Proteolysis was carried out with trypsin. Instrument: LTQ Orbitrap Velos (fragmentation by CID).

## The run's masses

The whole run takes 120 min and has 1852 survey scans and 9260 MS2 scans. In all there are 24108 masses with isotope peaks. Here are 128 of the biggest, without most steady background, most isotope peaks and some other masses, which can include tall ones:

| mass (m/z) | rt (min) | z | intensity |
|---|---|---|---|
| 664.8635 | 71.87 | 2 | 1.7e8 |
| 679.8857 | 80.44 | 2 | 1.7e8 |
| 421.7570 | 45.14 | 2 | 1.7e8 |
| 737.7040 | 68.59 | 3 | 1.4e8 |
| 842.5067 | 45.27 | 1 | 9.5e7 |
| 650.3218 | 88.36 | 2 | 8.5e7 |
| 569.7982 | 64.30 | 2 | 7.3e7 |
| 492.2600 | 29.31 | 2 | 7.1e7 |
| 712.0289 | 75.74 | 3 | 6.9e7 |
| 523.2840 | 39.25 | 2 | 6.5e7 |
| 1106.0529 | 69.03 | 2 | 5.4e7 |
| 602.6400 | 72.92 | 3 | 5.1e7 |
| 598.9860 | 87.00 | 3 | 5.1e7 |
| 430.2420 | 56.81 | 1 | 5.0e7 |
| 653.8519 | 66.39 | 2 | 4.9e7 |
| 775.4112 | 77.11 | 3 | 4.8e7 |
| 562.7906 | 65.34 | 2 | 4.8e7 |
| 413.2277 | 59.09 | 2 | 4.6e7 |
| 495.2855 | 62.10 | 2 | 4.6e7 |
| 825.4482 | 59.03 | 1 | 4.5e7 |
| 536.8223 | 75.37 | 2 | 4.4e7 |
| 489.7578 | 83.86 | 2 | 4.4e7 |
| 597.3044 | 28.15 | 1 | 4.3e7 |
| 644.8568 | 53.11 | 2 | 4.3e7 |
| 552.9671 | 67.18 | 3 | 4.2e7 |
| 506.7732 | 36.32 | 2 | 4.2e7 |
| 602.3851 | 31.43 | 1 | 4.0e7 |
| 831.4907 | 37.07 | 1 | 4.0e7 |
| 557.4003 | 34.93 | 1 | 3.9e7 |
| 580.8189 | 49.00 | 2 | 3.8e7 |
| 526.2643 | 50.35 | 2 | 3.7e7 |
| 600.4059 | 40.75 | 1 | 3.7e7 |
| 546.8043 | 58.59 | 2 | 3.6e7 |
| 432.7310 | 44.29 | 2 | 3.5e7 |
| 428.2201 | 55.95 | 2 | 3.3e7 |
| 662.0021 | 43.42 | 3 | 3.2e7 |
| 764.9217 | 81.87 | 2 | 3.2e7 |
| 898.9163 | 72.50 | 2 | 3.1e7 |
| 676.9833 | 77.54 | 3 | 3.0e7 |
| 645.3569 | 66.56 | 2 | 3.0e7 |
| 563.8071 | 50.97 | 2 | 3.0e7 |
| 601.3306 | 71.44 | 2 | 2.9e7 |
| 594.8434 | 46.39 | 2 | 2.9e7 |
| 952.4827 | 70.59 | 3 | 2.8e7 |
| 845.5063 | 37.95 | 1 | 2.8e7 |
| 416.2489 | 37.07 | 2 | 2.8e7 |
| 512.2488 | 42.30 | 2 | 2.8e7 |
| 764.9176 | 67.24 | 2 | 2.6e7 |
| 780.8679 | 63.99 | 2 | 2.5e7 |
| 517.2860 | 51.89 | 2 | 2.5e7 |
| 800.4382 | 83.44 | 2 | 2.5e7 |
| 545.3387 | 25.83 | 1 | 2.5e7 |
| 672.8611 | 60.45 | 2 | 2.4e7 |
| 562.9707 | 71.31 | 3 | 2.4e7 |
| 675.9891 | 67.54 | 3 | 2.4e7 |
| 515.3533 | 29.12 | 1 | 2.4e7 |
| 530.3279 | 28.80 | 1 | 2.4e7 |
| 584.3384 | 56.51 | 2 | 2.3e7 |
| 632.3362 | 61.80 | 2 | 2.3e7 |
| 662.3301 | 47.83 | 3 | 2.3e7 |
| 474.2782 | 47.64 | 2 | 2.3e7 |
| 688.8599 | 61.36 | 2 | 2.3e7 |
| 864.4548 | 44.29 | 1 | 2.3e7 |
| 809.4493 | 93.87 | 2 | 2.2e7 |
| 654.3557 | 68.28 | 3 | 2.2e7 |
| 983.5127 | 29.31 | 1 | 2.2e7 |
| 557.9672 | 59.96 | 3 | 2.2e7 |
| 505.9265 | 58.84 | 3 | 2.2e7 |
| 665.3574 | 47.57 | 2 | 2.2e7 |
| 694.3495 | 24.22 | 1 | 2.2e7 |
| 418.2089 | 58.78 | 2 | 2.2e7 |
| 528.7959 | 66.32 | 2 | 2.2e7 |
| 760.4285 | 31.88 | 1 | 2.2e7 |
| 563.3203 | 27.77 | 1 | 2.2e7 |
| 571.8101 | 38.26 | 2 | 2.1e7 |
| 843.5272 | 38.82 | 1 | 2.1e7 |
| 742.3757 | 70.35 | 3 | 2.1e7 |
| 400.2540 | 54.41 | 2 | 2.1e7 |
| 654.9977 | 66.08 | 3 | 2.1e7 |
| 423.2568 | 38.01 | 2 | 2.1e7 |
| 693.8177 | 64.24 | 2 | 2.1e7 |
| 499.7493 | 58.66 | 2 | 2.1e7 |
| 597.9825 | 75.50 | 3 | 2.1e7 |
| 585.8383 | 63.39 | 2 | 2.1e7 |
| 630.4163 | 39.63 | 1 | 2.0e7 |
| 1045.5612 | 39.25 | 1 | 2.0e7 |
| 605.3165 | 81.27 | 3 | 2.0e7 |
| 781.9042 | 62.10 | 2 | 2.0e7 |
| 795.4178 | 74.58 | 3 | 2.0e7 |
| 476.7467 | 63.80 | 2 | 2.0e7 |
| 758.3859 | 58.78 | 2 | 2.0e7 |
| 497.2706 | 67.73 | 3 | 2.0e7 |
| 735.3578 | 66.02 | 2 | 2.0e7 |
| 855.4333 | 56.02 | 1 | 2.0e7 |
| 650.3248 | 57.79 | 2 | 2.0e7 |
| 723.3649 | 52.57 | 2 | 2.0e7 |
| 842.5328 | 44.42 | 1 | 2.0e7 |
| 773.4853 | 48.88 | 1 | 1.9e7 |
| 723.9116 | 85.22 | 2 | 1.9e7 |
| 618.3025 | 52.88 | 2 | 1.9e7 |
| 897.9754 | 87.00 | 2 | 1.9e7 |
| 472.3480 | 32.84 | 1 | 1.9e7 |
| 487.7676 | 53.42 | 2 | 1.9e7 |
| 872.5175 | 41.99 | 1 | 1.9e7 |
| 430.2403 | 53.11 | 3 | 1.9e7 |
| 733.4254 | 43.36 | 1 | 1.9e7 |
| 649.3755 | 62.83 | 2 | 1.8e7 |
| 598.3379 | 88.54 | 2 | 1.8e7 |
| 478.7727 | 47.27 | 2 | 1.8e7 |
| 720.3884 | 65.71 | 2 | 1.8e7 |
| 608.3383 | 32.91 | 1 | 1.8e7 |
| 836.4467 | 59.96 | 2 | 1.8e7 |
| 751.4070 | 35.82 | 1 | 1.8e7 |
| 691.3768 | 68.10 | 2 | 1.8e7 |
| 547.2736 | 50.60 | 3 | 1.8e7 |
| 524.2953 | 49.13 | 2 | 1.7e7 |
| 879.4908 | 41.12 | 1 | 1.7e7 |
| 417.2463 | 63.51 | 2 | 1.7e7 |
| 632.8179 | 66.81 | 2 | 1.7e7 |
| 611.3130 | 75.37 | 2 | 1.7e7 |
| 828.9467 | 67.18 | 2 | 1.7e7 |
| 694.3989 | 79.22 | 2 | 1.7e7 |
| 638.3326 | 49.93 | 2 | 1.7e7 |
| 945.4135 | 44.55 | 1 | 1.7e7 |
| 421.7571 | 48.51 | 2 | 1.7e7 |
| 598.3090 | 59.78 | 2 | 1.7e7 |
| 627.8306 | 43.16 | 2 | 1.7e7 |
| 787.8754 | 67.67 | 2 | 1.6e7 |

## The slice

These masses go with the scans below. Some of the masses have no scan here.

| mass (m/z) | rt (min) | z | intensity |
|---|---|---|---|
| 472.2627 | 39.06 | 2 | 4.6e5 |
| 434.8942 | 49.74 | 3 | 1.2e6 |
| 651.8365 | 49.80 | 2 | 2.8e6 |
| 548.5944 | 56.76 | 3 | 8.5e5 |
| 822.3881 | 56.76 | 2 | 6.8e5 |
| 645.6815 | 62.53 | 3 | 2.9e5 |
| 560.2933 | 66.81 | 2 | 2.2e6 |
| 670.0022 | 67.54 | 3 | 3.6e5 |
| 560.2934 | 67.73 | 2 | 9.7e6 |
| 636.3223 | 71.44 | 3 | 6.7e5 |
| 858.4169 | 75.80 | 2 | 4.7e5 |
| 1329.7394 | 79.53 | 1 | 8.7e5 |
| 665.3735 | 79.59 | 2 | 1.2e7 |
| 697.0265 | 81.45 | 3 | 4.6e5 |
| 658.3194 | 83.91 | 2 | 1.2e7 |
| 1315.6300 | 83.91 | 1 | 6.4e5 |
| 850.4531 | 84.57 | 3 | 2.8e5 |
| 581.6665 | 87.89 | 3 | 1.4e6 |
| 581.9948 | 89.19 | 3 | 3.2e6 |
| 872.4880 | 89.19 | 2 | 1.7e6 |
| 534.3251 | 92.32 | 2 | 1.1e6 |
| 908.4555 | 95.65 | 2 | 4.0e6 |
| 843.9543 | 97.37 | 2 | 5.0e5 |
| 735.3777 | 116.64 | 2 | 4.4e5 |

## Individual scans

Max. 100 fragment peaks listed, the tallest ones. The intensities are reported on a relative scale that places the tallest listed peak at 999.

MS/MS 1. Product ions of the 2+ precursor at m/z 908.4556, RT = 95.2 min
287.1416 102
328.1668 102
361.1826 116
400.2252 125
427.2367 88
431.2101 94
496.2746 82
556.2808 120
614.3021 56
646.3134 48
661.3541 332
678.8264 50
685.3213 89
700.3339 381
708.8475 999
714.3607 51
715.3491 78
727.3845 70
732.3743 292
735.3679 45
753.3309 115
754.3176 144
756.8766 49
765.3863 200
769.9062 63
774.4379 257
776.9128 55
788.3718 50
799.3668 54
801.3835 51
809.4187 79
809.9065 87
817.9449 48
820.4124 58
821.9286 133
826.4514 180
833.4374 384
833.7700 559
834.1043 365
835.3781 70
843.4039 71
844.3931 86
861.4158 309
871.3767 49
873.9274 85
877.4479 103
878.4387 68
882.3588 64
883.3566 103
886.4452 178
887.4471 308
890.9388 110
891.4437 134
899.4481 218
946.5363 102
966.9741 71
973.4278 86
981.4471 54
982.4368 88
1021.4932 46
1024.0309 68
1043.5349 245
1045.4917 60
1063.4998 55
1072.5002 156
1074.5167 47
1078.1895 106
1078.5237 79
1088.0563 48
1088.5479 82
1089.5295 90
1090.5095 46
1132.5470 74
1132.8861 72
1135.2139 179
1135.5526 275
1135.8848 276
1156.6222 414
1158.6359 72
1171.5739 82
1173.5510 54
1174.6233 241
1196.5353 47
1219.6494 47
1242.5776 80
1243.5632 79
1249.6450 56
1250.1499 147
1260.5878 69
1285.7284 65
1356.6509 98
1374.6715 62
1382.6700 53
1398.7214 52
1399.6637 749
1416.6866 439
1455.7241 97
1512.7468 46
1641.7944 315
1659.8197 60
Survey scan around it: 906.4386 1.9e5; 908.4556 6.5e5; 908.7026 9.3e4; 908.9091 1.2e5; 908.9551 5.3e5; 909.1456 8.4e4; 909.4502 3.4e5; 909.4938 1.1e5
ID: unidentified

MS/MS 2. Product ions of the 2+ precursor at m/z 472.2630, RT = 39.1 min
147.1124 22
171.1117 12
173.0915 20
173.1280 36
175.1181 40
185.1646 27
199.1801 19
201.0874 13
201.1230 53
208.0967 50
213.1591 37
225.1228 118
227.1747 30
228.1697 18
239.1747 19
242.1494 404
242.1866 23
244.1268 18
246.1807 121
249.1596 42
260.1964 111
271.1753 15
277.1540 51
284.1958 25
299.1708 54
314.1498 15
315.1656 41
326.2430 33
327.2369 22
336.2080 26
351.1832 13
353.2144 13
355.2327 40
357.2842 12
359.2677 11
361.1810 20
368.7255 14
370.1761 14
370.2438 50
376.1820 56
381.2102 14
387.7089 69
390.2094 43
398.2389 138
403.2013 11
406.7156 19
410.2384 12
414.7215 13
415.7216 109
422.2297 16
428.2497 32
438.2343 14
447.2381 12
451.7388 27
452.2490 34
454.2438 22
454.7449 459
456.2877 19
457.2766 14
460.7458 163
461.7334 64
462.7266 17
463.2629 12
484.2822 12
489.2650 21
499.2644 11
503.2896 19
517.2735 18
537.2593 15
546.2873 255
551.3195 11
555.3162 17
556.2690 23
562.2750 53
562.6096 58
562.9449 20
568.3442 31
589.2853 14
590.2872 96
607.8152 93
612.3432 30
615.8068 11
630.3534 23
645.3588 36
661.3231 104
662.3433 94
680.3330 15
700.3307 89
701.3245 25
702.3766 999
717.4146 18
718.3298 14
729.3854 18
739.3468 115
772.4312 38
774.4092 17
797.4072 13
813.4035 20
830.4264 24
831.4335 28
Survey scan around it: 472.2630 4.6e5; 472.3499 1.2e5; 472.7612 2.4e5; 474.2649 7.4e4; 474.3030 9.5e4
ID: LQGVGINDK [confident]
Annotation: 147.1124 (y(1)) | 171.1117 (internal-GI) | 225.1228 (b(2)-NH3) | 242.1494 (b(2)) | 244.1268 (y(2)-H2O) | 271.1753 (a(3)) | 299.1708 (b(3)) | 370.2438 (a(4)) | 376.1820 (y(3)) | 381.2102 (b(4)-NH3) | 398.2389 (b(4)) | 406.7156 (y(8)-H2O++) | 415.7216 (y(8)++) | 438.2343 (b(5)-NH3) | 463.2629 (prec-H2O++) | 489.2650 (y(4)) | 546.2873 (y(5)) | 551.3195 (b(6)-NH3) | 568.3442 (b(6)) | 645.3588 (y(6)) | 702.3766 (y(7)) | 797.4072 (b(8)) | 813.4035 (y(8)-NH3)

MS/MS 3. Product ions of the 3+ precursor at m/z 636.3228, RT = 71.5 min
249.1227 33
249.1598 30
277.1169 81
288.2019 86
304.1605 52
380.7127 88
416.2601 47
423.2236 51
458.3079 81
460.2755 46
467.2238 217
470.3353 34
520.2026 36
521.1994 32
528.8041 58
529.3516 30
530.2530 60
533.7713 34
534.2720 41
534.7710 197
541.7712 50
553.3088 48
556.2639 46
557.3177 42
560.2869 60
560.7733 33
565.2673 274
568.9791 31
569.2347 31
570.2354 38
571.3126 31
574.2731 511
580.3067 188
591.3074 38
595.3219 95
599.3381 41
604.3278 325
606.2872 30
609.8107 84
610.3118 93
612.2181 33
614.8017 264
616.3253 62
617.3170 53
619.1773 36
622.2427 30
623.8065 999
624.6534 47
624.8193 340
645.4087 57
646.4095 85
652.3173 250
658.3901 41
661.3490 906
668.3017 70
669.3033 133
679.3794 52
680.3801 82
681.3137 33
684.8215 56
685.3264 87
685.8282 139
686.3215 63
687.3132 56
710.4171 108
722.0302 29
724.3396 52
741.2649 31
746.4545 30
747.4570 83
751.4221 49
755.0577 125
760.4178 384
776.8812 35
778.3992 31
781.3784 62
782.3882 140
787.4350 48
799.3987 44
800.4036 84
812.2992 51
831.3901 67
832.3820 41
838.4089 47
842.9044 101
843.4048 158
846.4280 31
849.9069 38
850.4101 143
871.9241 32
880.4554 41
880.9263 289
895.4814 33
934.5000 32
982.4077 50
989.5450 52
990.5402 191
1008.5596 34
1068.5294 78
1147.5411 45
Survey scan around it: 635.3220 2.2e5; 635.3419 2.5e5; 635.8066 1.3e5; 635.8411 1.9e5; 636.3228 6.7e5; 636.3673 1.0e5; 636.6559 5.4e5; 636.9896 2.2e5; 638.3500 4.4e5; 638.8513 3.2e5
ID: EFGHIAYESLVGGSDVVK [fairly confident]
Annotation: 249.1227 (a(2)) | 277.1169 (b(2)) | 380.7127 (y(8)++) | 460.2755 (y(4)) | 565.2673 (b(10)-H2O++) | 574.2731 (b(10)++) | 604.3278 (y(6)) | 614.8017 (b(11)-H2O++) | 623.8065 (b(11)++) | 652.3173 (b(12)++) | 661.3490 (y(7)) | 724.3396 (b(14)++) | 760.4178 (y(8)) | 778.3992 (y(15)-H2O++) | 831.3901 (b(16)++) | 871.9241 (b(17)-H2O++) | 880.4554 (y(17)-H2O++) | 880.9263 (b(17)++) | 1147.5411 (b(10))

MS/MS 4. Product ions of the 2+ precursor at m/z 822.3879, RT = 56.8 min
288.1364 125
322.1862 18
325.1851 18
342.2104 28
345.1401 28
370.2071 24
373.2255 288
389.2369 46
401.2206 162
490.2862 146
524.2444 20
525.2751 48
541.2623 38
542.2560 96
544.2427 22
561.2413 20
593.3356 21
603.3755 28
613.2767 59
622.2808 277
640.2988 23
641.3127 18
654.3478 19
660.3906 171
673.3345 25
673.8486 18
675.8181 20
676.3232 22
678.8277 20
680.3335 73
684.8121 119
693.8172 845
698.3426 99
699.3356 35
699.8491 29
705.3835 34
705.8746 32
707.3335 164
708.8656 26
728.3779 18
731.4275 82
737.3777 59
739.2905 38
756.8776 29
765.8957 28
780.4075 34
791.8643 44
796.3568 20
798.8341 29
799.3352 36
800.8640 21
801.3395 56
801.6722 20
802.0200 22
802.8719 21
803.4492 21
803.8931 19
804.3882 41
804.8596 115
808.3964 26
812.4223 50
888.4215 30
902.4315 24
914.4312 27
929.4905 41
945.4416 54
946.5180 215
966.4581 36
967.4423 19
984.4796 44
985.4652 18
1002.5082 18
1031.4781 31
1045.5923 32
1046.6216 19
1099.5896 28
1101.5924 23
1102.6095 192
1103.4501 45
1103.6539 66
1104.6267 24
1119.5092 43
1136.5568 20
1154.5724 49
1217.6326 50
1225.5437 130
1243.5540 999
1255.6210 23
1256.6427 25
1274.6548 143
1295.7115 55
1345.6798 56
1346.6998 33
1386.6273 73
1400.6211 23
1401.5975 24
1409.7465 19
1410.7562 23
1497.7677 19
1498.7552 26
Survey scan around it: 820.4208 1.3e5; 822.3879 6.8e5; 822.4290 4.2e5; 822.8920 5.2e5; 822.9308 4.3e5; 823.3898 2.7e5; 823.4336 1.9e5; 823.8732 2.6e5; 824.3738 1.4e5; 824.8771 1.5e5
ID: MVGIPDQ(deam)YVDHGSPK [confident]
Annotation: 288.1364 (b(3)) | 370.2071 (y(4)-H2O) | 373.2255 (a(4)) | 401.2206 (b(4)) | 525.2751 (y(5)) | 613.2767 (y(11)-H2O++) | 622.2808 (y(11)++) | 640.2988 (y(6)) | 678.8277 (y(12)++) | 707.3335 (y(13)++) | 756.8776 (y(14)++) | 902.4315 (y(8)) | 1031.4781 (y(9)) | 1119.5092 (b(10)) | 1225.5437 (y(11)-H2O) | 1243.5540 (y(11)) | 1400.6211 (b(13))

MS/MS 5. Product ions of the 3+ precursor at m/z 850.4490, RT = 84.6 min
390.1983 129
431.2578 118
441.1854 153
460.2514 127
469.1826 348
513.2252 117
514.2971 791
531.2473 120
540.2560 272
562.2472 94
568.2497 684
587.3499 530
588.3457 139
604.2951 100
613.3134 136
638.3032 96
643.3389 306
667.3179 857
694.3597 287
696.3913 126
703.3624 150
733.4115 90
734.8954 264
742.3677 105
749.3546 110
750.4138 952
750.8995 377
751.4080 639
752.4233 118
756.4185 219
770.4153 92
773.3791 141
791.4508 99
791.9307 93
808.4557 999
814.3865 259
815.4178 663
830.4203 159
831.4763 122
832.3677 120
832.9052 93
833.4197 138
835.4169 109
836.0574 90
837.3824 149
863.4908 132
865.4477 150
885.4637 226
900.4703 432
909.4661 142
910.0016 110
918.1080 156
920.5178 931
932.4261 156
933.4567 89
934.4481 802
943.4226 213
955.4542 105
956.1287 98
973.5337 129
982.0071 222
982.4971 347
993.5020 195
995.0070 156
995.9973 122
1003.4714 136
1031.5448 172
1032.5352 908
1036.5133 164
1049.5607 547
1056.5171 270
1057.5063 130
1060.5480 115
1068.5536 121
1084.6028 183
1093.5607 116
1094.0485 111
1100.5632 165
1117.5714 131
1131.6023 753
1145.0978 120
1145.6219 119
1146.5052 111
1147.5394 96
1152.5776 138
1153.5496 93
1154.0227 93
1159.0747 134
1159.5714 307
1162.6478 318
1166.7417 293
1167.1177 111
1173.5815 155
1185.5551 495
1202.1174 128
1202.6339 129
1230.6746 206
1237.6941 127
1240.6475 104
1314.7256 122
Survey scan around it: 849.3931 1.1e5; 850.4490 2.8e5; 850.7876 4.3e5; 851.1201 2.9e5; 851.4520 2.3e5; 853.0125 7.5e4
ID: IFQ(deam)VDKSN(deam)PDKILEGIYGVNVAK [confident]
Annotation: 390.1983 (b(3)) | 431.2578 (y(4)) | 587.3499 (y(6)) | 604.2951 (b(5)) | 694.3597 (b(12)++) | 696.3913 (internal-PDKILE) | 750.4138 (y(7)) | 750.8995 (b(13)++) | 751.4080 (y(14)-NH3++) | 808.4557 (y(15)++) | 815.4178 (b(14)++) | 835.4169 (b(15)-NH3++) | 863.4908 (y(8)) | 900.4703 (b(16)++) | 920.5178 (y(9)) | 934.4481 (b(8)) | 973.5337 (y(18)++) | 982.0071 (b(17)++) | 1031.5448 (y(10)-H2O) | 1032.5352 (y(10)-NH3) | 1049.5607 (y(10)) | 1145.0978 (y(21)++) | 1145.6219 (y(11)-NH3) | 1162.6478 (y(11)) | 1202.1174 (b(22)++)

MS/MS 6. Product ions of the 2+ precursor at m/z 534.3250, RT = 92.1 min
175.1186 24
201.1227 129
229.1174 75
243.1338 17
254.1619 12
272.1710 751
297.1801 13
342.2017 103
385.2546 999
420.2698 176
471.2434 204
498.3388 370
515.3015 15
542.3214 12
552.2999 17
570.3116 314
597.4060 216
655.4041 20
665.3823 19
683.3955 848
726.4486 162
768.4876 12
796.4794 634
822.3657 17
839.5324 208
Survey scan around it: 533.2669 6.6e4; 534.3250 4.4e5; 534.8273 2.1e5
ID: DILEVLIPR [confident]
Annotation: 175.1186 (y(1)) | 201.1227 (a(2)) | 229.1174 (b(2)) | 243.1338 (internal-LE) | 254.1619 (y(2)-H2O) | 272.1710 (y(2)) | 342.2017 (b(3)) | 385.2546 (y(3)) | 420.2698 (y(7)++) | 471.2434 (b(4)) | 498.3388 (y(4)) | 552.2999 (b(5)-H2O) | 570.3116 (b(5)) | 597.4060 (y(5)) | 655.4041 (a(6)) | 665.3823 (b(6)-H2O) | 683.3955 (b(6)) | 726.4486 (y(6)) | 768.4876 (a(7)) | 796.4794 (b(7)) | 839.5324 (y(7))

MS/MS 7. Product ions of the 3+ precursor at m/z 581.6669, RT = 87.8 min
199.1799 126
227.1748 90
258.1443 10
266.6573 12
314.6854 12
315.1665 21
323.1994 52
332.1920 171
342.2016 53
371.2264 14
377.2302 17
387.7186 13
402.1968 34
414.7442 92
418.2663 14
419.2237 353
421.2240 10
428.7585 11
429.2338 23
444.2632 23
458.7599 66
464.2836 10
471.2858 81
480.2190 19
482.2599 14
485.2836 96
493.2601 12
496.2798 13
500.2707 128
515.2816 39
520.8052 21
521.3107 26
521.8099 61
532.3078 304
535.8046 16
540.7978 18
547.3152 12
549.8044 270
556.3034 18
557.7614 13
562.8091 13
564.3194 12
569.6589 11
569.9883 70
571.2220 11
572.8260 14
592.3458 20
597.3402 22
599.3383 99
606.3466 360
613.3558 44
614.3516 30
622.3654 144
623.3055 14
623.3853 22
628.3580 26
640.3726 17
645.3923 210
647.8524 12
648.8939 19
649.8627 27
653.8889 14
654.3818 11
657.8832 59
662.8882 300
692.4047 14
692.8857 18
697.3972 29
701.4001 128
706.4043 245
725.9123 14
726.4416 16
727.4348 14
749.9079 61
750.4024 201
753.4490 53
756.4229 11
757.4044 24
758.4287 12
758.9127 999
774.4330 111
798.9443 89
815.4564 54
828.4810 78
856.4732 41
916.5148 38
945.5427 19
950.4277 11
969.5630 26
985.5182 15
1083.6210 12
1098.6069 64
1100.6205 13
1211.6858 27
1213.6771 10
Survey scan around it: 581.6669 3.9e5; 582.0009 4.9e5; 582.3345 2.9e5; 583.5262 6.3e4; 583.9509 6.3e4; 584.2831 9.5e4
ID: LLDSAVKELELISGQK [confident]
Annotation: 199.1799 (a(2)) | 227.1748 (b(2)) | 258.1443 (y(2)-NH3) | 266.6573 (y(5)++) | 314.6854 (y(6)-NH3++) | 315.1665 (y(3)-NH3) | 323.1994 (y(6)++) | 332.1920 (y(3)) | 342.2016 (b(3)) | 371.2264 (internal-KEL) | 387.7186 (y(7)++) | 402.1968 (y(4)-NH3) | 419.2237 (y(4)) | 429.2338 (b(4)) | 444.2632 (y(8)++) | 482.2599 (b(5)-H2O) | 485.2836 (b(9)++) | 500.2707 (b(5)) | 515.2816 (y(5)-NH3) | 532.3078 (y(5)) | 540.7978 (b(10)-H2O++) | 549.8044 (b(10)++) | 564.3194 (y(10)-NH3++) | 572.8260 (y(10)++) | 597.3402 (b(11)-H2O++) | 599.3383 (b(6)) | 606.3466 (b(11)++) | 613.3558 (y(11)-H2O++) | 622.3654 (y(11)++) | 645.3923 (y(6)) | 653.8889 (b(12)-H2O++) | 657.8832 (y(12)++) | 662.8882 (b(12)++) | 692.8857 (y(13)-NH3++) | 697.3972 (b(13)-H2O++) | 701.4001 (y(13)++) | 706.4043 (b(13)++) | 725.9123 (b(14)-H2O++) | 727.4348 (b(7)) | 749.9079 (y(14)-H2O++) | 750.4024 (y(14)-NH3++) | 756.4229 (y(7)-H2O) | 757.4044 (y(7)-NH3) | 758.9127 (y(14)++) | 774.4330 (y(7)) | 798.9443 (b(15)++) | 815.4564 (y(15)++) | 828.4810 (a(8)) | 856.4732 (b(8)) | 969.5630 (b(9)) | 1098.6069 (b(10)) | 1211.6858 (b(11))

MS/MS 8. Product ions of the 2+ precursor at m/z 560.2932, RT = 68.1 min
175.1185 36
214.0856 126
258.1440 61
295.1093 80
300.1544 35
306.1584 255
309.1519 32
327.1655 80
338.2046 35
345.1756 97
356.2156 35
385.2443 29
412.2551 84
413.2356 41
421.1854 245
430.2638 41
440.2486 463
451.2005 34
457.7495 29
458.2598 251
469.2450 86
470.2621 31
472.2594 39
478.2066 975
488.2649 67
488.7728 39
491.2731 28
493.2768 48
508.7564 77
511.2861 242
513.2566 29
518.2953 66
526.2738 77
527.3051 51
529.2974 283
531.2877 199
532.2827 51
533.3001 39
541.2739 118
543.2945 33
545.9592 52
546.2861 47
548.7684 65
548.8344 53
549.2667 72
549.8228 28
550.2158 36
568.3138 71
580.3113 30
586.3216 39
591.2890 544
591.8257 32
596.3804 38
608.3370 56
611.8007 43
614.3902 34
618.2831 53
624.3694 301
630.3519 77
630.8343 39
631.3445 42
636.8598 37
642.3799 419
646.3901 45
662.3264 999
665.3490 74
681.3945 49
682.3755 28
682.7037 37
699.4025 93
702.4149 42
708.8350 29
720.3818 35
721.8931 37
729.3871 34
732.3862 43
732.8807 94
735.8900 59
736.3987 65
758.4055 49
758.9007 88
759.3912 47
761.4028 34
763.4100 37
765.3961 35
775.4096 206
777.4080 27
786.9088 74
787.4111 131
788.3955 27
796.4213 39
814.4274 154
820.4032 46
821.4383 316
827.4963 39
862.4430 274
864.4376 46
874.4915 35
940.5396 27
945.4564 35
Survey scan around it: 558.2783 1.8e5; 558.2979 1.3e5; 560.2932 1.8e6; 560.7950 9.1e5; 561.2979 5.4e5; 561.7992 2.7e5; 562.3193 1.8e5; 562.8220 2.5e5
ID: SGLSIAIGDMR [tentative] / SGISIAIGDMR [tentative]
Annotation under the best match: 175.1185 (y(1)) | 258.1440 (b(3)) | 306.1584 (y(2)) | 327.1655 (b(4)-H2O) | 345.1756 (b(4)) | 385.2443 (internal-LSIA) | 421.1854 (y(3)) | 430.2638 (a(5)) | 440.2486 (b(5)-H2O) | 458.2598 (b(5)) | 478.2066 (y(4)) | 488.2649 (y(9)++) | 511.2861 (b(6)-H2O) | 529.2974 (b(6)) | 591.2890 (y(5)) | 624.3694 (b(7)-H2O) | 642.3799 (b(7)) | 662.3264 (y(6)) | 681.3945 (b(8)-H2O) | 699.4025 (b(8)) | 775.4096 (y(7)) | 796.4213 (b(9)-H2O) | 814.4274 (b(9)) | 862.4430 (y(8))

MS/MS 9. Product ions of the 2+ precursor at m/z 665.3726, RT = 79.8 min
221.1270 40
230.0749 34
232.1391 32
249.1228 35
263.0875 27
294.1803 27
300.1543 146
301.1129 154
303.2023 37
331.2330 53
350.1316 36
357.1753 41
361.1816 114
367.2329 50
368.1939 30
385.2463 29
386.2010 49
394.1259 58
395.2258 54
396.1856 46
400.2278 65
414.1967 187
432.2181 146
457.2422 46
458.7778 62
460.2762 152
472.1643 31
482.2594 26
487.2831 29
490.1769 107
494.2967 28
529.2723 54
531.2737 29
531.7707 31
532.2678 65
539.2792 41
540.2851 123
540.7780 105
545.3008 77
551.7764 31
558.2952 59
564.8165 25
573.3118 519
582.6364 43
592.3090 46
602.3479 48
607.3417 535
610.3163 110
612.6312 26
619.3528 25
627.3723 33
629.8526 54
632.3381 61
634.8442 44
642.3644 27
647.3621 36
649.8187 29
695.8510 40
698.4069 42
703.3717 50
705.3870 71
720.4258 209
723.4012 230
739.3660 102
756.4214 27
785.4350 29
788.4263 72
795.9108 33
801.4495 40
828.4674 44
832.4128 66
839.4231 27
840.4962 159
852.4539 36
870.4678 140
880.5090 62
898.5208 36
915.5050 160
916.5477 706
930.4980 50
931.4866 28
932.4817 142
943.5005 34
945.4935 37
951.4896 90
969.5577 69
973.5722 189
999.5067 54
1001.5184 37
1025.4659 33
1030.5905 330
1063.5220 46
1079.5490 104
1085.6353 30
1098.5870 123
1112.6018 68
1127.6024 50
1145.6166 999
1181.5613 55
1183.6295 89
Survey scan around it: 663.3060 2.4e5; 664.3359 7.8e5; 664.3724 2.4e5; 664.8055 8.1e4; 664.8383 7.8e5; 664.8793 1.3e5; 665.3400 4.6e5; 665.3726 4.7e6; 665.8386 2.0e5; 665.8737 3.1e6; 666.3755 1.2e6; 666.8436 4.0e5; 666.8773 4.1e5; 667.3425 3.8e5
ID: AIDGGPVIFELAK [confident]
Annotation: 230.0749 (internal-DGG) | 300.1543 (b(3)) | 331.2330 (y(3)) | 357.1753 (b(4)) | 367.2329 (internal-GPVI) | 386.2010 (a(5)) | 396.1856 (b(5)-H2O) | 414.1967 (b(5)) | 458.7778 (y(8)++) | 460.2762 (y(4)) | 487.2831 (y(9)++) | 573.3118 (y(11)++) | 592.3090 (b(7)-H2O) | 607.3417 (y(5)) | 610.3163 (b(7)) | 629.8526 (y(12)++) | 705.3870 (b(8)-H2O) | 720.4258 (y(6)) | 723.4012 (b(8)) | 852.4539 (b(9)-H2O) | 870.4678 (b(9)) | 916.5477 (y(8)) | 973.5722 (y(9)) | 999.5067 (b(10)) | 1030.5905 (y(10)) | 1112.6018 (b(11)) | 1127.6024 (y(11)-H2O) | 1145.6166 (y(11)) | 1183.6295 (b(12))

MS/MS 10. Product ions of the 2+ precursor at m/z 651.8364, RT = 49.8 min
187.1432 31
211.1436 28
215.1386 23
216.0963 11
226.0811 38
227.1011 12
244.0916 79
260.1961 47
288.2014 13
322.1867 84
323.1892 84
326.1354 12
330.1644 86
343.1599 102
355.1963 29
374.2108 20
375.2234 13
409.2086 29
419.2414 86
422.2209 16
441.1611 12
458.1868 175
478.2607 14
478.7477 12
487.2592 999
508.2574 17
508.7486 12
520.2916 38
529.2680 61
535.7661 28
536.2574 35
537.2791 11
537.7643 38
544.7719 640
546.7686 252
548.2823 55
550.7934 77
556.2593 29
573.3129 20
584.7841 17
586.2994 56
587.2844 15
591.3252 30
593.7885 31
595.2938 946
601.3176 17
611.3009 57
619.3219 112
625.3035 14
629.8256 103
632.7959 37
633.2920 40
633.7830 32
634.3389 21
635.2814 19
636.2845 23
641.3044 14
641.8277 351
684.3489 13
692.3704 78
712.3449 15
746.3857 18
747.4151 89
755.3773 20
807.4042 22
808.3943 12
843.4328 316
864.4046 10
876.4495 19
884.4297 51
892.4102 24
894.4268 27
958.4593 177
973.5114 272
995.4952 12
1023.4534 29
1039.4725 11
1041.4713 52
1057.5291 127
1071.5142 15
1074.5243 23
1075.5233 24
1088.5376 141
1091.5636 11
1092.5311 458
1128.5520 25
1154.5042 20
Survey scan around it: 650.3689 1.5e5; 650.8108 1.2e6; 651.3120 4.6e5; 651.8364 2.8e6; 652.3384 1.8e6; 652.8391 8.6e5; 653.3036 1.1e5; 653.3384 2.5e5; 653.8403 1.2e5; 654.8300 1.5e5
ID: TIDPEKAEMLR [confident]
Annotation: 187.1432 (a(2)) | 215.1386 (b(2)) | 288.2014 (y(2)) | 330.1644 (b(3)) | 355.1963 (internal-PEK) | 374.2108 (y(6)++) | 409.2086 (b(4)-H2O) | 419.2414 (y(3)) | 478.7477 (y(8)-NH3++) | 487.2592 (y(8)++) | 535.7661 (y(9)-H2O++) | 536.2574 (y(9)-NH3++) | 544.7719 (y(9)++) | 548.2823 (y(4)) | 556.2593 (b(5)) | 601.3176 (y(10)++) | 619.3219 (y(5)) | 684.3489 (b(6)) | 747.4151 (y(6)) | 876.4495 (y(7)) | 884.4297 (b(8)) | 973.5114 (y(8)) | 1071.5142 (y(9)-NH3) | 1088.5376 (y(9)) | 1128.5520 (b(10))

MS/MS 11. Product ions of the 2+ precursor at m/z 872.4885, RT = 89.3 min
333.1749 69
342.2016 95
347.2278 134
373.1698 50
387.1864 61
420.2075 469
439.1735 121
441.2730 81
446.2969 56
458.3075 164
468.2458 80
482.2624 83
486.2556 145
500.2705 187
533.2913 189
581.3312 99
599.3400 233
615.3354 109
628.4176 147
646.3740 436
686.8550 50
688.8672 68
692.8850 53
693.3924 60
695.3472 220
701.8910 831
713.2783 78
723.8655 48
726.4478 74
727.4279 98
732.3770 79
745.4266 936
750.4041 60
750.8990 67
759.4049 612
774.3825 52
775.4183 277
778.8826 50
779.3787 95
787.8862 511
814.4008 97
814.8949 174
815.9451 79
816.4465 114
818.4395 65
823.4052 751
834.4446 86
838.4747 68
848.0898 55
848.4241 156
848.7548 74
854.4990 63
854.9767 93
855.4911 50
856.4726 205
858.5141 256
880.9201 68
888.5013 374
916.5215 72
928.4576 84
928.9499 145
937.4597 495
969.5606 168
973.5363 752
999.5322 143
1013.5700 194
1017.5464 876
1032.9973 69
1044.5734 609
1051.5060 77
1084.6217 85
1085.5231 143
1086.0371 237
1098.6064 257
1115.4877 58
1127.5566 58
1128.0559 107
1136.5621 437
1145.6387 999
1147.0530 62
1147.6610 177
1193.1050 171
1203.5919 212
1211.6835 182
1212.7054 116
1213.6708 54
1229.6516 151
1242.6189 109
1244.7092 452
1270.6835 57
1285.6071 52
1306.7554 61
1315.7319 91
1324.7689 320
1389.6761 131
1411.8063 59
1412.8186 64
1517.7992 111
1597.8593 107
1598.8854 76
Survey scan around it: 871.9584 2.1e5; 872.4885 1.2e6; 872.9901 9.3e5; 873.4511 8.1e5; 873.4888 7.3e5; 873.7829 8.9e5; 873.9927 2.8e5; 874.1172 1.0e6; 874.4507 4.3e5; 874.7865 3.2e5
Against scan 7, this peptide measures about 0.98 Da heavier. Recurring here: scan 7's b(3), b(5), b(6), b(7), b(8), b(9), b(10) and b(11). Shifted by that mass: scan 7's y(3) to 333.1749, y(4) to 420.2075, y(5) to 533.2913, y(6) to 646.3740, y(7) to 775.4183.
ID: LLDSAVKELELISGQ(deam)K [confident]
Annotation: 333.1749 (y(3)) | 342.2016 (b(3)) | 373.1698 (internal-DSAV) | 387.1864 (internal-LDSA) | 420.2075 (y(4)) | 482.2624 (b(5)-H2O) | 500.2705 (b(5)) | 533.2913 (y(5)) | 581.3312 (b(6)-H2O) | 599.3400 (b(6)) | 646.3740 (y(6)) | 692.8850 (y(13)-H2O++) | 693.3924 (y(13)-H2O++ isotope) | 701.8910 (y(13)++) | 727.4279 (b(7)) | 750.4041 (y(14)-H2O++) | 750.8990 (y(14)-NH3++) | 759.4049 (y(14)++) | 775.4183 (y(7)) | 815.9451 (y(15)++) | 816.4465 (y(15)++ isotope) | 856.4726 (b(8)) | 888.5013 (y(8)) | 969.5606 (b(9)) | 999.5322 (y(9)-H2O) | 1017.5464 (y(9)) | 1098.6064 (b(10)) | 1145.6387 (y(10)) | 1211.6835 (b(11)) | 1244.7092 (y(11)) | 1306.7554 (b(12)-H2O) | 1315.7319 (y(12)) | 1324.7689 (b(12)) | 1411.8063 (b(13)) | 1412.8186 (b(13) isotope) | 1517.7992 (y(14)) | 1597.8593 (b(15))

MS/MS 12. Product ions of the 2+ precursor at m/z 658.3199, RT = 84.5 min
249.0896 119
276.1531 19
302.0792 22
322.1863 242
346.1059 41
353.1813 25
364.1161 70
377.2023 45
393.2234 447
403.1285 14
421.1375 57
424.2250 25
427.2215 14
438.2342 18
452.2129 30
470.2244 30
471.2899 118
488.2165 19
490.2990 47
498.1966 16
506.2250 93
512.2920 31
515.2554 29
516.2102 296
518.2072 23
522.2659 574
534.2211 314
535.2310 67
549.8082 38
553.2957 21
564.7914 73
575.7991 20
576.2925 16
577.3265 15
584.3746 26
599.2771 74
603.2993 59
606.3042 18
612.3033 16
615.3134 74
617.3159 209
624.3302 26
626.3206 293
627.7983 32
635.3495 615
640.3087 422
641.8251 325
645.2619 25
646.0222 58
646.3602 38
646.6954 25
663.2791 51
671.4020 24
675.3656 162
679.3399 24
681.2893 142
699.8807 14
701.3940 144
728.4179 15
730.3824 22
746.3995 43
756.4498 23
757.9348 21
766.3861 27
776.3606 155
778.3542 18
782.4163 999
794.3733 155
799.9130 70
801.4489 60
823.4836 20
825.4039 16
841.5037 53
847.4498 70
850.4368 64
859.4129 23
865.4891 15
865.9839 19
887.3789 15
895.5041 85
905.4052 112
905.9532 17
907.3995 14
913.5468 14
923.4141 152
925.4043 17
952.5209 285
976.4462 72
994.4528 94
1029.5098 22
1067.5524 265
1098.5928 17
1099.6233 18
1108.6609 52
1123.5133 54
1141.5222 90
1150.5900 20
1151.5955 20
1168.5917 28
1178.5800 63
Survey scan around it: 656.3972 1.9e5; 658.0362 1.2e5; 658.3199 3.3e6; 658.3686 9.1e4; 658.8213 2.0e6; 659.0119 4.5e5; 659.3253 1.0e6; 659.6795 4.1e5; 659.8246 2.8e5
ID: M(ox)TDGLFLEAFR [confident]
Annotation: 249.0896 (b(2)) | 322.1863 (y(2)) | 346.1059 (b(3)-H2O) | 364.1161 (b(3)) | 393.2234 (y(3)) | 403.1285 (b(4)-H2O) | 421.1375 (b(4)) | 470.2244 (b(5)-CH4SO) | 506.2250 (a(5)) | 516.2102 (b(5)-H2O) | 522.2659 (y(4)) | 534.2211 (b(5)) | 575.7991 (y(10)-H2O++) | 576.2925 (y(10)-NH3++) | 626.3206 (prec-CH4SO++) | 635.3495 (y(5)) | 663.2791 (b(6)-H2O) | 681.2893 (b(6)) | 776.3606 (b(7)-H2O) | 782.4163 (y(6)) | 794.3733 (b(7)) | 859.4129 (b(8)-CH4SO) | 895.5041 (y(7)) | 905.4052 (b(8)-H2O) | 923.4141 (b(8)) | 952.5209 (y(8)) | 976.4462 (b(9)-H2O) | 994.4528 (b(9)) | 1067.5524 (y(9)) | 1123.5133 (b(10)-H2O) | 1141.5222 (b(10)) | 1150.5900 (y(10)-H2O) | 1151.5955 (y(10)-H2O isotope) | 1168.5917 (y(10))

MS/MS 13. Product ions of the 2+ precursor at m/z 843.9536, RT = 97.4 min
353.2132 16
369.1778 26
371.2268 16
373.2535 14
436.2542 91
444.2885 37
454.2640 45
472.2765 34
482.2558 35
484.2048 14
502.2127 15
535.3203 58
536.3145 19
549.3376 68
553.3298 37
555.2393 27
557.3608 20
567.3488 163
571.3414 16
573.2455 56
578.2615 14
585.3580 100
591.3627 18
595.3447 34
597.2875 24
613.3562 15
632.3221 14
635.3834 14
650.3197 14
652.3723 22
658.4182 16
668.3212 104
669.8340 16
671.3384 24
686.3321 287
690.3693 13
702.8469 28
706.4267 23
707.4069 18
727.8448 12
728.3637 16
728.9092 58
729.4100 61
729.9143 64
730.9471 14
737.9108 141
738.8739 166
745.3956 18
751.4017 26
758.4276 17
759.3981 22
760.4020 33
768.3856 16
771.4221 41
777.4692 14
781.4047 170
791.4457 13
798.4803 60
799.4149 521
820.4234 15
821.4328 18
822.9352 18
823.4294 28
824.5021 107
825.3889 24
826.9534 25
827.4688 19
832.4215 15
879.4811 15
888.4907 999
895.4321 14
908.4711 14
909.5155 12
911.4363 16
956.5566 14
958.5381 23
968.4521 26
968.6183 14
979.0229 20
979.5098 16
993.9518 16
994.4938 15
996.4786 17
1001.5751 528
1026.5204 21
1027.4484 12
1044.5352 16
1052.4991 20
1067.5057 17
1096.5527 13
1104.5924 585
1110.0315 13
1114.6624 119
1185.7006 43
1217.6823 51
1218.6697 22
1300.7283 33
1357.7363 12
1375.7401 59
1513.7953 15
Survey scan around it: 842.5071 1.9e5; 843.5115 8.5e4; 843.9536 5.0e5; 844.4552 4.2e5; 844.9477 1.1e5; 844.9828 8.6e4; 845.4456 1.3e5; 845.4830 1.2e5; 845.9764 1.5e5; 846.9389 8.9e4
ID: GESLDAILPEAFAVVR [confident]
Annotation: 369.1778 (b(4)-H2O) | 373.2535 (y(3)) | 444.2885 (y(4)) | 484.2048 (b(5)-H2O) | 502.2127 (b(5)) | 555.2393 (b(6)-H2O) | 573.2455 (b(6)) | 591.3627 (y(5)) | 668.3212 (b(7)-H2O) | 686.3321 (b(7)) | 707.4069 (y(13)++) | 771.4221 (a(8)) | 781.4047 (b(8)-H2O) | 791.4457 (y(7)) | 799.4149 (b(8)) | 888.4907 (y(8)) | 1001.5751 (y(9)) | 1096.5527 (b(11)) | 1114.6624 (y(10)) | 1185.7006 (y(11)) | 1300.7283 (y(12))

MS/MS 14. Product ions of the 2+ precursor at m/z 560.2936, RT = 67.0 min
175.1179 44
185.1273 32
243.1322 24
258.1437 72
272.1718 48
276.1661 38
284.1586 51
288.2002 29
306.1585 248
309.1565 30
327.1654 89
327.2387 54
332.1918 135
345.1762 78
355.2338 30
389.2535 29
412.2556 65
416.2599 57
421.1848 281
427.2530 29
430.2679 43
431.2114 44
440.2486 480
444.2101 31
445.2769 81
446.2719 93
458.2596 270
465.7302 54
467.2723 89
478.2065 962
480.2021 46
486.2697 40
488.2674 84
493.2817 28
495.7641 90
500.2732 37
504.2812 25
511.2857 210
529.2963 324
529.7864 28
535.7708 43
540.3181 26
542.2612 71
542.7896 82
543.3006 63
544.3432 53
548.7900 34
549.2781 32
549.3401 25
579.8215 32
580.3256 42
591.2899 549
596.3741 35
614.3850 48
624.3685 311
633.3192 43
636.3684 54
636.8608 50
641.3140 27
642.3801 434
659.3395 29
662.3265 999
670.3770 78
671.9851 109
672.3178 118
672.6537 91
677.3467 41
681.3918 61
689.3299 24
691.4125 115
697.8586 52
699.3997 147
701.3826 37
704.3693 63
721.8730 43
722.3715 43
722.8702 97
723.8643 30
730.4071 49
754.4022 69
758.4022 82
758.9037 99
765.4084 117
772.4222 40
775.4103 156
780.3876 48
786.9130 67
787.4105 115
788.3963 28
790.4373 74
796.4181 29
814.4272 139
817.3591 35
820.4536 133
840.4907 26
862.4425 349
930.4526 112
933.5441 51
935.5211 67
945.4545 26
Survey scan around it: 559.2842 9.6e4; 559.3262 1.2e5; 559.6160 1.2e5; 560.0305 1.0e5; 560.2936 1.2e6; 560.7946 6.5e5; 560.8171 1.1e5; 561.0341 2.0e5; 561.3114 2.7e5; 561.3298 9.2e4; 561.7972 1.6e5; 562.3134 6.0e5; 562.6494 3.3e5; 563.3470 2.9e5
ID: SGLSIAIGDMR [tentative] / SGISIAIGDMR [tentative]
Annotation under the best match: 175.1179 (y(1)) | 185.1273 (internal-IA) | 258.1437 (b(3)) | 306.1585 (y(2)) | 327.1654 (b(4)-H2O) | 345.1762 (b(4)) | 355.2338 (internal-IAIG) | 421.1848 (y(3)) | 430.2679 (a(5)) | 440.2486 (b(5)-H2O) | 458.2596 (b(5)) | 478.2065 (y(4)) | 488.2674 (y(9)++) | 511.2857 (b(6)-H2O) | 529.2963 (b(6)) | 591.2899 (y(5)) | 614.3850 (a(7)) | 624.3685 (b(7)-H2O) | 642.3801 (b(7)) | 662.3265 (y(6)) | 681.3918 (b(8)-H2O) | 699.3997 (b(8)) | 775.4103 (y(7)) | 796.4181 (b(9)-H2O) | 814.4272 (b(9)) | 862.4425 (y(8))

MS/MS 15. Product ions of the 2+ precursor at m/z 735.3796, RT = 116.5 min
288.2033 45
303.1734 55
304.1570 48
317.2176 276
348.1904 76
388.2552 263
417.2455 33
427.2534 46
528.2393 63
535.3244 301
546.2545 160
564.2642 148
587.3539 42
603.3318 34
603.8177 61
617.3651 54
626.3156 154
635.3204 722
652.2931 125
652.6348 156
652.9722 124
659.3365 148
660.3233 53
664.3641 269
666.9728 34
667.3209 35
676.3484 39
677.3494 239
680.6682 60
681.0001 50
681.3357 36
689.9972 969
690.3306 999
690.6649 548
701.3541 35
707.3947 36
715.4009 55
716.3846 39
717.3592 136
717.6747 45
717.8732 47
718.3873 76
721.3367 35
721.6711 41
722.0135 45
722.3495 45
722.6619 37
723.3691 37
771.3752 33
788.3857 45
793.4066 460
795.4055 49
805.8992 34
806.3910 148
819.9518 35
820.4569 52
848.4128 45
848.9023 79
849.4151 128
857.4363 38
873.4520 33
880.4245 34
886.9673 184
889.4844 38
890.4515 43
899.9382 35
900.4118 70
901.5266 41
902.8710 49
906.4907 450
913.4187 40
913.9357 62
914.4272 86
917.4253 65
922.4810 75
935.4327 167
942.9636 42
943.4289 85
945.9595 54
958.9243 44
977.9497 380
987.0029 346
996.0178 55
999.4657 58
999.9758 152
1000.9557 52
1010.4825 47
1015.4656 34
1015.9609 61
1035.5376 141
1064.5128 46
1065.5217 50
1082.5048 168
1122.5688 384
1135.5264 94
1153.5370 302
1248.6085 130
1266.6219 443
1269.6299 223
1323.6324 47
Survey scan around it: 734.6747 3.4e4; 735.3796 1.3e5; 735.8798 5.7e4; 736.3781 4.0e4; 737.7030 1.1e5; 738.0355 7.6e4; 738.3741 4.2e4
ID: SLFSELEEFALGK [confident]
Annotation: 317.2176 (y(3)) | 348.1904 (b(3)) | 388.2552 (y(4)) | 535.3244 (y(5)) | 546.2545 (b(5)-H2O) | 564.2642 (b(5)) | 626.3156 (y(11)-H2O++) | 635.3204 (y(11)++) | 659.3365 (b(6)-H2O) | 664.3641 (y(6)) | 677.3494 (b(6)) | 788.3857 (b(7)-H2O) | 793.4066 (y(7)) | 806.3910 (b(7)) | 906.4907 (y(8)) | 917.4253 (b(8)-H2O) | 935.4327 (b(8)) | 1035.5376 (y(9)) | 1082.5048 (b(9)) | 1122.5688 (y(10)) | 1135.5264 (b(10)-H2O) | 1153.5370 (b(10)) | 1248.6085 (b(11)-H2O) | 1266.6219 (b(11)) | 1269.6299 (y(11)) | 1323.6324 (b(12))

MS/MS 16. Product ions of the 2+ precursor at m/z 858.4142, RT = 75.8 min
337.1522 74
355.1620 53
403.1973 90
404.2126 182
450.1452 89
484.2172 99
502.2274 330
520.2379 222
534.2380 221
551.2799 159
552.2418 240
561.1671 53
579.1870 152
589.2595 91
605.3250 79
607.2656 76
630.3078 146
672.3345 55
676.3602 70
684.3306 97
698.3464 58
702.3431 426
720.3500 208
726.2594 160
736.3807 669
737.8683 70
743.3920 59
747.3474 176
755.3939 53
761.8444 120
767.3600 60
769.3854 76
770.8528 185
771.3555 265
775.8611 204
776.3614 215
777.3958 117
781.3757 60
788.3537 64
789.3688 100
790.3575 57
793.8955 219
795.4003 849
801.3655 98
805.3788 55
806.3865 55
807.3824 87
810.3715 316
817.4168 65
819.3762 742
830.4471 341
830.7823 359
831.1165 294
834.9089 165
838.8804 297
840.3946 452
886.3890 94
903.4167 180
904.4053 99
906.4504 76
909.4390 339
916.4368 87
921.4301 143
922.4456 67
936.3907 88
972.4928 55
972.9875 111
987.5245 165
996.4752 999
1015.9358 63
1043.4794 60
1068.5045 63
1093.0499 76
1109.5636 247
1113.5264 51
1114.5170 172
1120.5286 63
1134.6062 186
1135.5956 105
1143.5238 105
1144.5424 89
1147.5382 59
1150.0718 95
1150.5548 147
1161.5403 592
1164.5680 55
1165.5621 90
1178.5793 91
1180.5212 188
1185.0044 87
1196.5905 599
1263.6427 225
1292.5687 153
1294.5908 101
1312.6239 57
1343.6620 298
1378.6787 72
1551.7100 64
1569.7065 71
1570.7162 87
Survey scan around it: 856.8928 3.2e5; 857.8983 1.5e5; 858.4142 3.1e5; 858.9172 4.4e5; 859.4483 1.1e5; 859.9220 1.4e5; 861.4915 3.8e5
ID: EDKFSISNPFFGAEK [confident]
Annotation: 355.1620 (b(3)-H2O) | 404.2126 (y(4)) | 502.2274 (b(4)-H2O) | 520.2379 (b(4)) | 551.2799 (y(5)) | 589.2595 (b(5)-H2O) | 607.2656 (b(5)) | 672.3345 (y(12)++) | 698.3464 (y(6)) | 702.3431 (b(6)-H2O) | 720.3500 (b(6)) | 736.3807 (y(13)++) | 776.3614 (b(14)-H2O++) | 777.3958 (y(7)-H2O) | 789.3688 (b(7)-H2O) | 790.3575 (b(7)-NH3) | 793.8955 (y(14)++) | 795.4003 (y(7)) | 807.3824 (b(7)) | 903.4167 (b(8)-H2O) | 904.4053 (b(8)-NH3) | 909.4390 (y(8)) | 921.4301 (b(8)) | 996.4752 (y(9)) | 1109.5636 (y(10)) | 1147.5382 (b(10)-H2O) | 1165.5621 (b(10)) | 1178.5793 (y(11)-H2O) | 1196.5905 (y(11)) | 1294.5908 (b(11)-H2O) | 1312.6239 (b(11)) | 1343.6620 (y(12)) | 1551.7100 (b(14)-H2O) | 1569.7065 (b(14)) | 1570.7162 (b(14) isotope)

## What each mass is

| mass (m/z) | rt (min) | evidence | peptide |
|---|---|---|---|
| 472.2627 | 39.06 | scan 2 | LQGVGINDK |
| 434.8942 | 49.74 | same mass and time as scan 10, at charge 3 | TIDPEKAEMLR |
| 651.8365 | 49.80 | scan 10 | TIDPEKAEMLR |
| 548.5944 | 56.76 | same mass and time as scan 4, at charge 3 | MVGIPDQ(deam)YVDHGSPK |
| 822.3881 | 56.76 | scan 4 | MVGIPDQ(deam)YVDHGSPK |
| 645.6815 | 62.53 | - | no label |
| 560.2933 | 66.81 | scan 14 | SGLSIAIGDMR (I or L uncertain) |
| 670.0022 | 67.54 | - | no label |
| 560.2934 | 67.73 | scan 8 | SGLSIAIGDMR (I or L uncertain) |
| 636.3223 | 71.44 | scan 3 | EFGHIAYESLVGGSDVVK |
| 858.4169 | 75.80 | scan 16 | EDKFSISNPFFGAEK |
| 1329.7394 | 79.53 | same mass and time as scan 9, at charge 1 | AIDGGPVIFELAK |
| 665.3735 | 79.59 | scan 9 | AIDGGPVIFELAK |
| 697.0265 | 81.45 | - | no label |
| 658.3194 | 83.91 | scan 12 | M(ox)TDGLFLEAFR |
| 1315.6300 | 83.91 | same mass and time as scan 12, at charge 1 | M(ox)TDGLFLEAFR |
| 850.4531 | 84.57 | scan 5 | IFQ(deam)VDKSN(deam)PDKILEGIYGVNVAK |
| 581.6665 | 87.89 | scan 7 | LLDSAVKELELISGQK |
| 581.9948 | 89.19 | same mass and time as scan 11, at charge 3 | LLDSAVKELELISGQ(deam)K |
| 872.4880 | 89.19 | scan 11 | LLDSAVKELELISGQ(deam)K |
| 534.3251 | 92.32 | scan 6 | DILEVLIPR |
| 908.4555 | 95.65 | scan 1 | no label |
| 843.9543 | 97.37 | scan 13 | GESLDAILPEAFAVVR |
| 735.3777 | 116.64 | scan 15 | SLFSELEEFALGK |